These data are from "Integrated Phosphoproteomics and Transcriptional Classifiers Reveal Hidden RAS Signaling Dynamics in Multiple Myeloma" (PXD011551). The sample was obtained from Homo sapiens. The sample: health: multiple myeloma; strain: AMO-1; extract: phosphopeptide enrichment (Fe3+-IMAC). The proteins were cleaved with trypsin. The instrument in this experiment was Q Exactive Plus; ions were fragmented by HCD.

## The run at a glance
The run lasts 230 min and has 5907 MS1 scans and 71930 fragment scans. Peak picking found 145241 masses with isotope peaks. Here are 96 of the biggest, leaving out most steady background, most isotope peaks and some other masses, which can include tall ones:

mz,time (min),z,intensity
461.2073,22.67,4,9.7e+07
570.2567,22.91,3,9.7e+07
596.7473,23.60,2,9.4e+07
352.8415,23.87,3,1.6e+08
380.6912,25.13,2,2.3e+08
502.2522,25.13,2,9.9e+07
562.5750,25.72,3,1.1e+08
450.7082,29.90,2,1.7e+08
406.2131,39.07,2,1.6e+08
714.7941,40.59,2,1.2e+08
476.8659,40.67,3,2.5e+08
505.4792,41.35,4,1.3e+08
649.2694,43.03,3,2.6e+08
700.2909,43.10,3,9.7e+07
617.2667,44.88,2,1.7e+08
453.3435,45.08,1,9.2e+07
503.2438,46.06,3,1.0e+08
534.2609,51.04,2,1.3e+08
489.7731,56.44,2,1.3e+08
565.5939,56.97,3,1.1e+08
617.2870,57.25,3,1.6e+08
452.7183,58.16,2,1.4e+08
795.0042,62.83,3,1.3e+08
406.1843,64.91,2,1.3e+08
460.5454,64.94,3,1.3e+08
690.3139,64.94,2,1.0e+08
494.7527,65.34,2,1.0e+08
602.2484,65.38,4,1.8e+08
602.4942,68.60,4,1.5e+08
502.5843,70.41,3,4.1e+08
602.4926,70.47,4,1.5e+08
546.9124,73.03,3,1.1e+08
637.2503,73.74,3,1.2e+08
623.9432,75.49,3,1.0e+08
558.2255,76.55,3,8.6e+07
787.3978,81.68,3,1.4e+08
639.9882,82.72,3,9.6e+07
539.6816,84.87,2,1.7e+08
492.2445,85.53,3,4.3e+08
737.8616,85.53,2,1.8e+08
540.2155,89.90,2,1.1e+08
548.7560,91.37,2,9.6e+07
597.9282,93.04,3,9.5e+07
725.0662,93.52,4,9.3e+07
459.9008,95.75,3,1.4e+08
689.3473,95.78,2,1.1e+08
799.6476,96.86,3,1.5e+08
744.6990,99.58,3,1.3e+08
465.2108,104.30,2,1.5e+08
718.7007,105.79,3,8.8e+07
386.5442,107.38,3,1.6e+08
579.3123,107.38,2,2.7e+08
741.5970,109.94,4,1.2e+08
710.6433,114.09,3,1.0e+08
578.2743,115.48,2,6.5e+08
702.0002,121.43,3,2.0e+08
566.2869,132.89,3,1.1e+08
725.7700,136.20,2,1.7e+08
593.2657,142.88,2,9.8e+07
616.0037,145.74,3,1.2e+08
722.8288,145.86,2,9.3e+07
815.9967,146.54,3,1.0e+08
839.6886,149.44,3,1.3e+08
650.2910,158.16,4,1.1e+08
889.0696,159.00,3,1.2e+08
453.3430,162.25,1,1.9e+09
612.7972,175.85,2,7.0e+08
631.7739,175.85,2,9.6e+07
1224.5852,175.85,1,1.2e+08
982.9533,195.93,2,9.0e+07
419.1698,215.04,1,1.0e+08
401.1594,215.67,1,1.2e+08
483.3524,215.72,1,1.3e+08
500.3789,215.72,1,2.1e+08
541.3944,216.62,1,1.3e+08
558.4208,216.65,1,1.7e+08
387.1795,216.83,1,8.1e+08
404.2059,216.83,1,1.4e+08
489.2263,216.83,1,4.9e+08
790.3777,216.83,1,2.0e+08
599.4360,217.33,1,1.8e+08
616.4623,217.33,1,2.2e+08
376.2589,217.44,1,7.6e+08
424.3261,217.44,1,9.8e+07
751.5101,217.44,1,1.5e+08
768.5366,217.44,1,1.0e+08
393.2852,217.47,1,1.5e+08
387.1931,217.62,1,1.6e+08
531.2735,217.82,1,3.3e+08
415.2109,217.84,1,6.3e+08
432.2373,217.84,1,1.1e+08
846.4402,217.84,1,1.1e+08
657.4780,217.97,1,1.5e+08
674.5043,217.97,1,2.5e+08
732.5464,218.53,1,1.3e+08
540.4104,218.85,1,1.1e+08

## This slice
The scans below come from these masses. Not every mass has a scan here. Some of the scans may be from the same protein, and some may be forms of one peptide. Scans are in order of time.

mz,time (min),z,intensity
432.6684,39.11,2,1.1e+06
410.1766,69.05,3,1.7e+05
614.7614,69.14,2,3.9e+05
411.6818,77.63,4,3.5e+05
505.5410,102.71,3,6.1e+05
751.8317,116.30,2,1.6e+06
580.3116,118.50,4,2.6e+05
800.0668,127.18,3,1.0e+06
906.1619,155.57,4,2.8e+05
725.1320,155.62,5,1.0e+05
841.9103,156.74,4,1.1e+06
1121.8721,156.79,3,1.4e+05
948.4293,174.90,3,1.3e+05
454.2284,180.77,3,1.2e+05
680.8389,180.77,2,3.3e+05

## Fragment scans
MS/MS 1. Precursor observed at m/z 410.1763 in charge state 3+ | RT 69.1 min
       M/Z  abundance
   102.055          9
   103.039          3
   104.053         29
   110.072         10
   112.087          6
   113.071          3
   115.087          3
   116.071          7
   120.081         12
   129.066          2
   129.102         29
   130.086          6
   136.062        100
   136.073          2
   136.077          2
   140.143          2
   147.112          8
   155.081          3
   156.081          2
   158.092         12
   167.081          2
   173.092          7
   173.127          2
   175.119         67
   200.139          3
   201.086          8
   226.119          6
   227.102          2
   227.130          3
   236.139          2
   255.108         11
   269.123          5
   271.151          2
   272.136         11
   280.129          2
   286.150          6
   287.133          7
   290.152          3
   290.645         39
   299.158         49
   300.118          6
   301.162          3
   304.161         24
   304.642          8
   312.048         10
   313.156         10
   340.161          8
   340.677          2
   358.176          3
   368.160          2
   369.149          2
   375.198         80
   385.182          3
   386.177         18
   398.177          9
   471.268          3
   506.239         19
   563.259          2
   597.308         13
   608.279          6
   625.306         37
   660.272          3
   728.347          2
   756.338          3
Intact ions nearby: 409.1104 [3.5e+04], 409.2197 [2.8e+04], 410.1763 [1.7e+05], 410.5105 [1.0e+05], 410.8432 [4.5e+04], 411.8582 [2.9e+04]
Fragment annotation:
- imm(E), 102.055
- imm(M), 104.053
- imm(R-NH3), 112.087
- y1-NH3, 158.092
- internal-AE-CO, 173.092
- y1, 175.119
- internal-AE, 201.086
- b2-NH3, 255.108
- internal-RN, 271.151
- b2, 272.136
- y2-H2O, 286.150
- y2-NH3, 287.133
- y2, 304.161
- b6-H3PO4++, 313.156
- y3-NH3, 358.176
- b3-NH3, 369.149
- y3, 375.198
- b3, 386.177
- y4, 506.239
- y5, 563.259
- b6-H3PO4, 625.306
- b7-H3PO4, 756.338
Call: DRNLS[Phospho]GMAER
Certainty: 99%
Runners-up: nothing close
Source protein: E3 ubiquitin-protein ligase makorin-2 (MKRN2, Q9H000)

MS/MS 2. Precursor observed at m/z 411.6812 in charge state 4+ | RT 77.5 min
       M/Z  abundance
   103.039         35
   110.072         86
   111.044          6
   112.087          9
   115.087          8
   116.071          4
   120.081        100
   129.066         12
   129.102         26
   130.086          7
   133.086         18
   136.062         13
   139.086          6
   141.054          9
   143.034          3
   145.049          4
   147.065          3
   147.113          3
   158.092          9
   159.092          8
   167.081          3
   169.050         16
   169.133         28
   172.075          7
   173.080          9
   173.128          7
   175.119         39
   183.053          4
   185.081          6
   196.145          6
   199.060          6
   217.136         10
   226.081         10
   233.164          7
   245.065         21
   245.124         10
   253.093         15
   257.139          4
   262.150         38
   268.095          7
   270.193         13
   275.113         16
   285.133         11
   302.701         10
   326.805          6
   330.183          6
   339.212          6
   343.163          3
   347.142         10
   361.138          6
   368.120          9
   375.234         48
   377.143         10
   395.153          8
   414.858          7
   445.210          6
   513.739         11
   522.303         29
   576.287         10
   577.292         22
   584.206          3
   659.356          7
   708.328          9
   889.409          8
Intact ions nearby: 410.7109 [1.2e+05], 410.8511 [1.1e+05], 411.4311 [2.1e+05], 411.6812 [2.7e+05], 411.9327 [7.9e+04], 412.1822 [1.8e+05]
Fragment annotation:
- imm(H), 110.072
- imm(R-NH3), 112.087
- imm(F), 120.081
- y1-NH3, 158.092
- y1, 175.119
- y2-NH3, 245.124
- internal-HD, 253.093
- internal-FH-CO, 257.139
- y2, 262.150
- internal-FH, 285.133
- y5++, 330.183
- internal-HDD, 368.120
- y3, 375.234
- y7++, 445.210
- y8++, 513.739
- y4, 522.303
- y5, 659.356
- y7, 889.409
Call: KS[Phospho]SSFHDDHFLSR selected as M+1
Certainty: 60%
Runners-up: KSS[Phospho]SFHDDHFLSR selected as M+1 (prob. 20%); KSSS[Phospho]FHDDHFLSR selected as M+1 (prob. 15%)
Positional isomers that this scan does not fully resolve.
Source protein: Centrosomal protein of 112 kDa (CEP112, Q8N8E3)

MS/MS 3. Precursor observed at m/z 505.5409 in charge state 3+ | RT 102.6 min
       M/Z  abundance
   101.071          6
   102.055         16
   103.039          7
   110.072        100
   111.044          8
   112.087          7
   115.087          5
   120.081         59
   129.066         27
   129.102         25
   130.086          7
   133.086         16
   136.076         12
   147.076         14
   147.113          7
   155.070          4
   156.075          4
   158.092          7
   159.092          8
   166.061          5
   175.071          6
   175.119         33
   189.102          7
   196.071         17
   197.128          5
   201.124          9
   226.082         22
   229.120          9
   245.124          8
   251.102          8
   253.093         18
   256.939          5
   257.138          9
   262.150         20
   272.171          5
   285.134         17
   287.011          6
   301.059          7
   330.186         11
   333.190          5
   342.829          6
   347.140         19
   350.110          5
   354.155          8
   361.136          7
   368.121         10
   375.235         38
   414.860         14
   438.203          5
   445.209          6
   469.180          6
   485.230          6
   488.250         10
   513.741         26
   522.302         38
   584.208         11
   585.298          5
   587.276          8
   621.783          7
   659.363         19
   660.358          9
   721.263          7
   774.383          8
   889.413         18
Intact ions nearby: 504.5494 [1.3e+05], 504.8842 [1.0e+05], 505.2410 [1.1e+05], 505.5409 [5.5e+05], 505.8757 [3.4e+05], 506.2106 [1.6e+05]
Fragment annotation:
- imm(H), 110.072
- imm(R-NH3), 112.087
- imm(F), 120.081
- a2, 147.076
- y1-NH3, 158.092
- b2, 175.071
- y1, 175.119
- internal-LS, 201.124
- y2-NH3, 245.124
- internal-HD, 253.093
- internal-FH-CO, 257.138
- y2, 262.150
- internal-FH, 285.134
- y5++, 330.186
- internal-HDD, 368.121
- y3, 375.235
- y7++, 445.209
- y8++, 513.741
- y4, 522.302
- y9++, 587.276
- y10-H3PO4++, 621.783
- y5, 659.363
- y6, 774.383
- y7, 889.413
Call: SSS[Phospho]FHDDHFLSR
Certainty: 95%
Runners-up: nothing close
Source protein: Centrosomal protein of 112 kDa (CEP112, Q8N8E3)

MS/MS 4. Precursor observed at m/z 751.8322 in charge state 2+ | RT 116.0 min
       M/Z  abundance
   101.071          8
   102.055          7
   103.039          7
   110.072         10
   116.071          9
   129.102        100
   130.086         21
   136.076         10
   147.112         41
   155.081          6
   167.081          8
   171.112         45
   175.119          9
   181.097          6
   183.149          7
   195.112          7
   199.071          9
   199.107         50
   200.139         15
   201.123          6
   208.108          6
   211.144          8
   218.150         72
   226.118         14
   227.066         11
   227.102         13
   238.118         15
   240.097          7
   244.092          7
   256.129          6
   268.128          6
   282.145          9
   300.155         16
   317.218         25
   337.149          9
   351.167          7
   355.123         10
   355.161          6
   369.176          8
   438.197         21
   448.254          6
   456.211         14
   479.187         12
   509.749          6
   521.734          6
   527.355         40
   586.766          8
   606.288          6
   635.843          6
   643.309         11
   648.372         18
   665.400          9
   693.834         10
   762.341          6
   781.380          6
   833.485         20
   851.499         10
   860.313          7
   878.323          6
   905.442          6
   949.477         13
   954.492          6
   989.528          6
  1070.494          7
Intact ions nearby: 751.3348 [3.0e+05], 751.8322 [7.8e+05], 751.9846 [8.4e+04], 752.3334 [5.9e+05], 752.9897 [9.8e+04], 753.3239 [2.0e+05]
Fragment annotation:
- y1-H2O, 129.102
- y1-NH3, 130.086
- y1, 147.112
- a2, 171.112
- b2-H2O, 181.097
- internal-PL-CO, 183.149
- b2, 199.107
- y2-H2O, 200.139
- y2-NH3, 201.123
- internal-PL, 211.144
- y2, 218.150
- internal-PAS-H2O, 238.118
- internal-PAS, 256.129
- b3-H2O, 282.145
- b3, 300.155
- y3, 317.218
- b4-H2O, 369.176
- b5-H3PO4, 456.211
- y10-H3PO4++, 509.749
- y5, 527.355
- y7, 781.380
- y9-H3PO4, 851.499
- b9-H3PO4, 878.323
- y9, 949.477
Call: TPTSS[Phospho]PASS[Phospho]PLVAK
Certainty: 60%
Runners-up: TPTSS[Phospho]PAS[Phospho]SPLVAK (prob. 30%); TPTS[Phospho]SPASS[Phospho]PLVAK (prob. 5%)
Positional isomers that this scan does not fully resolve.
Source protein: Ribosomal RNA processing protein 1 homolog B (RRP1B, Q14684)

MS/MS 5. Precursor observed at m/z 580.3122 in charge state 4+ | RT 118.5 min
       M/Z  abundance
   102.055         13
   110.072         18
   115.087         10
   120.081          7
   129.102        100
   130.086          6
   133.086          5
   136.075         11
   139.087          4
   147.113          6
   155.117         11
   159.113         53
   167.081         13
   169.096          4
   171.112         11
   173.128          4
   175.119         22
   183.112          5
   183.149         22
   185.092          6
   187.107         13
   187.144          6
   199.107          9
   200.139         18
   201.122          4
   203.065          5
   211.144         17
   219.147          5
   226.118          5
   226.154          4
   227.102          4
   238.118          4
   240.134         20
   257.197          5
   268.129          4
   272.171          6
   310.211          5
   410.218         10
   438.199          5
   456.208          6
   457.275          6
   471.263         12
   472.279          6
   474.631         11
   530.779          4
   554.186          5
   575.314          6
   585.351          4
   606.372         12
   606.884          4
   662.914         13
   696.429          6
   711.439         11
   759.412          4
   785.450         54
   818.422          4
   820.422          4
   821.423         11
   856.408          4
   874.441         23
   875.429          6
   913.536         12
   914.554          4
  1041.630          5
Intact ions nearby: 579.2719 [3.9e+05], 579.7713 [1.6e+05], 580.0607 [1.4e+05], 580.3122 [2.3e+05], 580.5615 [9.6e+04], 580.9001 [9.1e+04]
Fragment annotation:
- a2, 171.112
- y1, 175.119
- b2, 199.107
- y2, 272.171
- internal-PLV, 310.211
- b5-H3PO4, 456.208
- y8++, 457.275
- y13+++, 474.631
- b5, 554.186
- y5, 575.314
- y11++, 606.372
- y12++, 662.914
- y13++, 711.439
- y7, 785.450
- y8, 913.536
- y9, 1041.630
Call: TPTSS[Phospho]PASSPLVAKKPLTTTPR selected as M+1
Certainty: 55%
Runners-up: TPTS[Phospho]SPASSPLVAKKPLTTTPR selected as M+1 (prob. 20%); TPT[Phospho]SSPASSPLVAKKPLTTTPR selected as M+1 (prob. 10%); TPTSSPASS[Phospho]PLVAKKPLTTTPR selected as M+1 (prob. 10%)
Positional isomers that this scan does not fully resolve.
Source protein: Ribosomal RNA processing protein 1 homolog B (RRP1B, Q14684)

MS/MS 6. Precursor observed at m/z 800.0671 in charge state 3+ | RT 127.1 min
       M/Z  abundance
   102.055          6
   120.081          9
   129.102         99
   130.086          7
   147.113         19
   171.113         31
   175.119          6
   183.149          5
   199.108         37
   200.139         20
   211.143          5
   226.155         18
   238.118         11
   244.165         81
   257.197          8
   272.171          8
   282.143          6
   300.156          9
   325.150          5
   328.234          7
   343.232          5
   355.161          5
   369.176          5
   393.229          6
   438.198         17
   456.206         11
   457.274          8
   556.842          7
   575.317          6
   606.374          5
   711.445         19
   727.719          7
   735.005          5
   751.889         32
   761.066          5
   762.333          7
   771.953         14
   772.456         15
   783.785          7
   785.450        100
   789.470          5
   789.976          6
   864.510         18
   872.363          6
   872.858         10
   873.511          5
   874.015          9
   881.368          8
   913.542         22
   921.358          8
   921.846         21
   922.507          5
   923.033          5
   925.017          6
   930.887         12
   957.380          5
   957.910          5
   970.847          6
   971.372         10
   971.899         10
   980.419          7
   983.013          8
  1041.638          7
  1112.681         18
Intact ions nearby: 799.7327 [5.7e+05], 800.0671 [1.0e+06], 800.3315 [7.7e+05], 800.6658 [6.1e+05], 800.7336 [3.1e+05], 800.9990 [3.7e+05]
Fragment annotation:
- a2, 171.113
- y1, 175.119
- b2, 199.108
- y2, 272.171
- b3-H2O, 282.143
- b3, 300.156
- internal-AKK, 328.234
- b4-H2O, 369.176
- y7++, 393.229
- b5-H3PO4, 456.206
- y8++, 457.274
- y10++, 556.842
- y5, 575.317
- y11++, 606.374
- y13++, 711.445
- y7, 785.450
- y15-H3PO4++, 789.470
- y15-H3PO4++ iso1, 789.976
- y17-H3PO4++, 873.511
- y17-H3PO4++ iso1, 874.015
- y8, 913.542
- y17++, 922.507
- y9, 1041.638
- y10, 1112.681
Call: TPTSS[Phospho]PASS[Phospho]PLVAKKPLTTTPR selected as M+1
Certainty: 55%
Runners-up: TPTS[Phospho]SPASS[Phospho]PLVAKKPLTTTPR selected as M+1 (prob. 15%); TPTSS[Phospho]PAS[Phospho]SPLVAKKPLTTTPR selected as M+1 (prob. 15%); TPTS[Phospho]SPAS[Phospho]SPLVAKKPLTTTPR selected as M+1 (prob. 5%)
Positional isomers that this scan does not fully resolve.
Source protein: Ribosomal RNA processing protein 1 homolog B (RRP1B, Q14684)

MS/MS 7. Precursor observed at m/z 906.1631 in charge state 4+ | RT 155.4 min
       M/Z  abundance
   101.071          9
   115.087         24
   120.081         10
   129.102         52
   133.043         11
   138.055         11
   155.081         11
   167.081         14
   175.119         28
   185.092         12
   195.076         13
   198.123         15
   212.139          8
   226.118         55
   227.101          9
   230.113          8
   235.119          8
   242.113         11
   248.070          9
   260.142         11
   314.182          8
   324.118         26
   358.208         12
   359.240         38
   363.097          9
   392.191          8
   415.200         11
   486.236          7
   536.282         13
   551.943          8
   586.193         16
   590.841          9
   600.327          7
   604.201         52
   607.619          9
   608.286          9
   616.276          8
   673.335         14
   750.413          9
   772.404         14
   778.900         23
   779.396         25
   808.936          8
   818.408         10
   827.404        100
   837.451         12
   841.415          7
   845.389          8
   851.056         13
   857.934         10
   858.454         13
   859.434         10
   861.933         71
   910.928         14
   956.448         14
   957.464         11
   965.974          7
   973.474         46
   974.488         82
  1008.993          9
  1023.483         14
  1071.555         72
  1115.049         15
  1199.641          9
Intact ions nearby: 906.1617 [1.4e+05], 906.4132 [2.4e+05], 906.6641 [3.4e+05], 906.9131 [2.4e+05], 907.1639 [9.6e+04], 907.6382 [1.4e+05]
Fragment annotation:
- imm(Q), 101.071
- imm(C(cam)), 133.043
- internal-PG, 155.081
- internal-PS-H2O, 167.081
- y1, 175.119
- internal-PS, 185.092
- internal-QP-CO, 198.123
- b2-H2O, 212.139
- internal-QP, 226.118
- internal-PE, 227.101
- internal-TQ, 230.113
- internal-PH, 235.119
- internal-PGS, 242.113
- internal-SC[Carbamidomethyl], 248.070
- internal-MK, 260.142
- b3, 358.208
- y3, 359.240
- internal-C[Carbamidomethyl]SD, 363.097
- internal-PSMV, 415.200
- internal-PEMK, 486.236
- y9++, 536.282
- y10++, 600.327
- internal-PGSC[Carbamidomethyl]SD, 604.201
- y15+++, 607.619
- internal-PSMVSN, 616.276
- b6, 673.335
- y6, 750.413
- b7, 772.404
- y13++, 778.900
- y13++ iso1, 779.396
- y7, 837.451
- b8-H2O, 841.415
- b8, 859.434
- y15-H3PO4++, 861.933
- y15++, 910.928
- b9-NH3, 956.448
- b9, 973.474
- y17++, 1023.483
- y9, 1071.555
- y10, 1199.641
Call: KTQPSMVSNPGSC[Carbamidomethyl]SDPQPS[Phospho]PEMKPHSYLDAIR
Certainty: 90%
Runners-up: nothing close
Source protein: E3 ubiquitin-protein ligase makorin-2 (MKRN2, Q9H000)

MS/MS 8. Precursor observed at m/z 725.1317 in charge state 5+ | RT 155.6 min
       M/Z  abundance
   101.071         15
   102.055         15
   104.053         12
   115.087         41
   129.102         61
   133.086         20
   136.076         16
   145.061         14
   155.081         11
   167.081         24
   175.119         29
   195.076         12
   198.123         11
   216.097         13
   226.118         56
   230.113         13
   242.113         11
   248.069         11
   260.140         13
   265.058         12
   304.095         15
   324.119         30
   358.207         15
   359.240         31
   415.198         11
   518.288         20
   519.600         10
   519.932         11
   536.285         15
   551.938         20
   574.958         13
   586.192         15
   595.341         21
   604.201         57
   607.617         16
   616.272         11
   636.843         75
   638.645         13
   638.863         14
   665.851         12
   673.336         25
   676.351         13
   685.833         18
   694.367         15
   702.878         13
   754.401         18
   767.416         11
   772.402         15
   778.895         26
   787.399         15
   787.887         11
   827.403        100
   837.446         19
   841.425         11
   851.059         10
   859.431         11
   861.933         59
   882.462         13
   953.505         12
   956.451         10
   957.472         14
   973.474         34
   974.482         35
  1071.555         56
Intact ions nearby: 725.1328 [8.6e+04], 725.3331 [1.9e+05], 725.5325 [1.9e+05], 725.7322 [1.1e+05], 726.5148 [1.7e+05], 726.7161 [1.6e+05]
The same neutral mass as scan 7, at another charge and at about the same time. Recurring here: that scan's b9, y1, y3, y7, y9, y9++, y13++ and y15+++.
Fragment annotation:
- imm(Q), 101.071
- imm(E), 102.055
- imm(M), 104.053
- imm(Y), 136.076
- y1, 175.119
- internal-PGS, 242.113
- b3, 358.207
- y3, 359.240
- internal-PSMV, 415.198
- y13+++, 519.600
- y13+++ iso1, 519.932
- y9++, 536.285
- internal-PGSC[Carbamidomethyl]SD, 604.201
- y15+++, 607.617
- internal-PSMVSN, 616.272
- y11++, 665.851
- b6, 673.336
- b7, 772.402
- y13++, 778.895
- y7, 837.446
- b8-H2O, 841.425
- b8, 859.431
- y15-H3PO4++, 861.933
- b9-NH3, 956.451
- y8-NH3, 957.472
- b9, 973.474
- y17-H3PO4++, 974.482
- y9, 1071.555
Call: KTQPSMVSNPGSC[Carbamidomethyl]SDPQPS[Phospho]PEMKPHSYLDAIR
Certainty: 90%
Runners-up: nothing close
Source protein: E3 ubiquitin-protein ligase makorin-2 (MKRN2, Q9H000)

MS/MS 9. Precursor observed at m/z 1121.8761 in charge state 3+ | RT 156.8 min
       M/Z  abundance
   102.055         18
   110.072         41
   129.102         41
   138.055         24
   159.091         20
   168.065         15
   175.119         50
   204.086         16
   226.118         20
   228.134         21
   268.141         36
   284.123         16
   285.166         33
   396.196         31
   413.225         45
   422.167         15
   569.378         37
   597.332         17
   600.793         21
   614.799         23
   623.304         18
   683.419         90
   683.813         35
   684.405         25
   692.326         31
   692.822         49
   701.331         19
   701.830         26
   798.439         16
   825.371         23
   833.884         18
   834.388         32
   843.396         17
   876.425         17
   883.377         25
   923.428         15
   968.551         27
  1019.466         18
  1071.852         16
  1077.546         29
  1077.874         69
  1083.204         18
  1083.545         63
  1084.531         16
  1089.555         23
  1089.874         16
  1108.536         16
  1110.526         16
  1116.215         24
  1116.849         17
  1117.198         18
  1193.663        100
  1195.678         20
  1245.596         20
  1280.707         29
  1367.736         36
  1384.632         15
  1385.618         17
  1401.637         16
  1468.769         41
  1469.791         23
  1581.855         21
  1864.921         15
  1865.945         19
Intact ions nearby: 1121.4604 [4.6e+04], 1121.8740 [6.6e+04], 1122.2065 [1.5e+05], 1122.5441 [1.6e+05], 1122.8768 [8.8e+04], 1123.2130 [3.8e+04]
Fragment annotation:
- imm(E), 102.055
- imm(H), 110.072
- y1, 175.119
- internal-QP, 226.118
- b2-NH3, 268.141
- internal-PGE, 284.123
- b2, 285.166
- b3-NH3, 396.196
- b3, 413.225
- y5, 569.378
- y11++, 597.332
- b11-NH3++, 614.799
- b11++, 623.304
- y6, 683.419
- b13-H3PO4++, 701.331
- b13-H3PO4++ iso1, 701.830
- y7, 798.439
- b8-NH3, 876.425
- b16-NH3++, 883.377
- y9, 968.551
- b10, 1108.536
- y11, 1193.663
- b11, 1245.596
- y12, 1280.707
- y13, 1367.736
- b13-H3PO4, 1401.637
- y14, 1468.769
- y15, 1581.855
Call: QRQPPGTQQSHSS[Phospho]PGEITSSPQGLDNPALLR
Certainty: 75%
Runners-up: QRQPPGTQQSHS[Phospho]SPGEITSSPQGLDNPALLR (prob. 25%)
Positional isomers that this scan does not fully resolve.
Source protein: Protein DDI1 homolog 2 (DDI2, Q5TDH0)

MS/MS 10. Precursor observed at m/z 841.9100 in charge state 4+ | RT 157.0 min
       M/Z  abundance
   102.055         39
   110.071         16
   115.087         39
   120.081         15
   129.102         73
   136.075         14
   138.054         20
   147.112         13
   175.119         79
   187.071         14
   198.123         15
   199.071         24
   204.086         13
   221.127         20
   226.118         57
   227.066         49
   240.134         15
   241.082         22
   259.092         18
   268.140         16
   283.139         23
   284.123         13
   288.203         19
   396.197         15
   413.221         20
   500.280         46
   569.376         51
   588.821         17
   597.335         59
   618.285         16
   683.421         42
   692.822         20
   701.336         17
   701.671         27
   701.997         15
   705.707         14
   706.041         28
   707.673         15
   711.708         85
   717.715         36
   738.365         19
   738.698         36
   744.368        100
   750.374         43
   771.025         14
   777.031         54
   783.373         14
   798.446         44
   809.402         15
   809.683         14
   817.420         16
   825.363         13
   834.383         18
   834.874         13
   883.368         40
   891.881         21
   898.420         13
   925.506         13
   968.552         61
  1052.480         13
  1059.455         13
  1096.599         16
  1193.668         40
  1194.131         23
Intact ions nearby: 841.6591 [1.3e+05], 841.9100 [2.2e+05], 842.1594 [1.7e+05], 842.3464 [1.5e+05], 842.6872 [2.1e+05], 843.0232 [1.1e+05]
Fragment annotation:
- imm(E), 102.055
- imm(H), 110.071
- y1, 175.119
- b2-NH3, 268.140
- internal-PQG, 283.139
- internal-PGE, 284.123
- y2, 288.203
- b3-NH3, 396.197
- b3, 413.221
- y5, 569.376
- y11-NH3++, 588.821
- y11++, 597.335
- y6, 683.421
- b13-H3PO4++, 701.336
- y7, 798.446
- b16-NH3++, 883.368
- b16++, 891.881
- y9, 968.552
- y10, 1096.599
- y11, 1193.668
Call: QRQPPGTQQSHSS[Phospho]PGEITSSPQGLDNPALLR selected as M+1
Certainty: 35%
Runners-up: QRQPPGT[Phospho]QQSHSSPGEITSSPQGLDNPALLR selected as M+1 (prob. 20%); QRQPPGTQQS[Phospho]HSSPGEITSSPQGLDNPALLR selected as M+1 (prob. 20%); QRQPPGTQQSHS[Phospho]SPGEITSSPQGLDNPALLR selected as M+1 (prob. 15%)
Positional isomers that this scan does not fully resolve.
Source protein: Protein DDI1 homolog 2 (DDI2, Q5TDH0)

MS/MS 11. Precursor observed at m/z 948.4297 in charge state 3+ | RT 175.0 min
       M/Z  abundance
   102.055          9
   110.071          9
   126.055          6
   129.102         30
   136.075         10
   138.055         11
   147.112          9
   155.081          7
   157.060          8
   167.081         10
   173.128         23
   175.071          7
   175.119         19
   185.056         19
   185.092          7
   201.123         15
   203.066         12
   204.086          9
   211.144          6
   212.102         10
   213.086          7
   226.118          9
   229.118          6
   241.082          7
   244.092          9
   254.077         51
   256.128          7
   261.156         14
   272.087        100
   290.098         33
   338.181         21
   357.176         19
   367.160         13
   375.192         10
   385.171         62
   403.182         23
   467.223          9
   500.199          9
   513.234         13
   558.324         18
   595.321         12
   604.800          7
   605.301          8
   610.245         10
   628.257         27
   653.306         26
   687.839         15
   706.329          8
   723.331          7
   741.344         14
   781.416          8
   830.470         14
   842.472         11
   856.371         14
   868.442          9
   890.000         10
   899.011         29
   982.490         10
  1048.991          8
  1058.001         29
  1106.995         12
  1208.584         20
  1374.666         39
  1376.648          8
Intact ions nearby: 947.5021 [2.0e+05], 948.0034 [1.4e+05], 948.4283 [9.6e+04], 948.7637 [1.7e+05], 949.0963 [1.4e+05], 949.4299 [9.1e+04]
Fragment annotation:
- imm(E), 102.055
- imm(Y), 136.075
- internal-PG, 155.081
- internal-SI-CO, 173.128
- a2, 175.071
- y1, 175.119
- b2-H2O, 185.056
- internal-DP-CO, 185.092
- internal-SI, 201.123
- b2, 203.066
- internal-LP, 211.144
- internal-DP, 213.086
- internal-ID, 229.118
- internal-QD, 244.092
- internal-PGT, 256.128
- b3-H2O, 272.087
- b3, 290.098
- y2, 338.181
- internal-QDL, 357.176
- b4-H2O, 385.171
- b4, 403.182
- y3, 467.223
- y4, 595.321
- y10++, 604.800
- y10++ iso1, 605.301
- internal-PGTEQD, 628.257
- y12-H3PO4++, 687.839
- y6, 781.416
- y7, 868.442
- y8, 982.490
- y19-H3PO4++, 1058.001
- y19++, 1106.995
- y10, 1208.584
- y12-H3PO4, 1374.666
Call: DSSIIDPGTEQDLPS[Phospho]PENSSVKEYR
Certainty: 99%
Runners-up: nothing close
Source protein: Ubiquitin carboxyl-terminal hydrolase 34 (USP34, Q70CQ2)

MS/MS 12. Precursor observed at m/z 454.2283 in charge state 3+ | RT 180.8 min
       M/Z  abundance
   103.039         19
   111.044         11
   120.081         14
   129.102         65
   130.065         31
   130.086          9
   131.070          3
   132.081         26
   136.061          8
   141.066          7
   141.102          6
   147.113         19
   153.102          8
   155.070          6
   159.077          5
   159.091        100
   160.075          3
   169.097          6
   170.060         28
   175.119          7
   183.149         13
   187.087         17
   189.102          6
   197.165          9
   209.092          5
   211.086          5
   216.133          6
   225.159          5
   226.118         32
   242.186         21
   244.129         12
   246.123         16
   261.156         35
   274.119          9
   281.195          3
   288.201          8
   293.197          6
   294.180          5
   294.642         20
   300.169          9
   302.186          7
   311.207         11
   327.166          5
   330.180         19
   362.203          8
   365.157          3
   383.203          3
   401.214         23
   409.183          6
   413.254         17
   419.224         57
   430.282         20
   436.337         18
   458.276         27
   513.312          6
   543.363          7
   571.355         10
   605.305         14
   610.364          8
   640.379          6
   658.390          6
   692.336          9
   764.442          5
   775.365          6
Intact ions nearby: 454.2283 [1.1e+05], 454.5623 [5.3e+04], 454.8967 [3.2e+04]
Fragment annotation:
- imm(F), 120.081
- y1-H2O, 129.102
- y1-NH3, 130.086
- internal-GT-H2O, 141.066
- y1, 147.113
- internal-GT, 159.077
- imm(W), 159.091
- b2-NH3, 225.159
- b2, 242.186
- y2-NH3, 244.129
- internal-SW-CO, 246.123
- y2, 261.156
- internal-SW, 274.119
- y5-NH3++, 294.642
- b3-H3PO4, 311.207
- y3, 362.203
- y4-H2O, 401.214
- b3, 409.183
- y4, 419.224
- b4-H3PO4, 458.276
- b5-H3PO4, 571.355
- y5, 605.305
- b6-H3PO4, 658.390
- y6, 692.336
Call: KLS[Phospho]FLSWGTNK
Certainty: 99%
Runners-up: nothing close
Source protein: Rhophilin-2 (RHPN2, Q8IUC4) (or a close relative)

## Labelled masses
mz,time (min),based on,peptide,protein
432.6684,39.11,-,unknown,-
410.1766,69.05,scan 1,DRNLS[Phospho]GMAER,MKRN2
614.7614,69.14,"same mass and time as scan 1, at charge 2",DRNLS[Phospho]GMAER,MKRN2
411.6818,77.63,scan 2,KS[Phospho]SSFHDDHFLSR selected as M+1 (site uncertain),CEP112
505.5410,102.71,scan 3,SSS[Phospho]FHDDHFLSR,CEP112
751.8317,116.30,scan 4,TPTSS[Phospho]PASS[Phospho]PLVAK (site uncertain),RRP1B
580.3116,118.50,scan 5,TPTSS[Phospho]PASSPLVAKKPLTTTPR selected as M+1 (site uncertain),RRP1B
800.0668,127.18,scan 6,TPTSS[Phospho]PASS[Phospho]PLVAKKPLTTTPR selected as M+1 (site uncertain),RRP1B
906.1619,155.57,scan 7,KTQPSMVSNPGSC[Carbamidomethyl]SDPQPS[Phospho]PEMKPHSYLDAIR,MKRN2
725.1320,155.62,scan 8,KTQPSMVSNPGSC[Carbamidomethyl]SDPQPS[Phospho]PEMKPHSYLDAIR,MKRN2
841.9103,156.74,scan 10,QRQPPGTQQSHSS[Phospho]PGEITSSPQGLDNPALLR selected as M+1 (site uncertain),DDI2
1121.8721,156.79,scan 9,QRQPPGTQQSHSS[Phospho]PGEITSSPQGLDNPALLR (site uncertain),DDI2
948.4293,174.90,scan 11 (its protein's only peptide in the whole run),DSSIIDPGTEQDLPS[Phospho]PENSSVKEYR,USP34 (rests on one peptide)
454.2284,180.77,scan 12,KLS[Phospho]FLSWGTNK,RHPN2 (or a close relative)
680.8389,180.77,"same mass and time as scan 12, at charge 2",KLS[Phospho]FLSWGTNK,RHPN2 (or a close relative)

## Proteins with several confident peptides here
- Scans 1, 7 and 8: 2 peptides of E3 ubiquitin-protein ligase makorin-2 (MKRN2, Q9H000). These scans cover residues 111-152 of its 416 residues.
- Scans 2 and 3: 2 peptides of Centrosomal protein of 112 kDa (CEP112, Q8N8E3). These scans cover residues 239-251 of its 955 residues.
- Scans 4, 5 and 6: 2 peptides of Ribosomal RNA processing protein 1 homolog B (RRP1B, Q14684). These scans cover residues 728-749 of its 758 residues.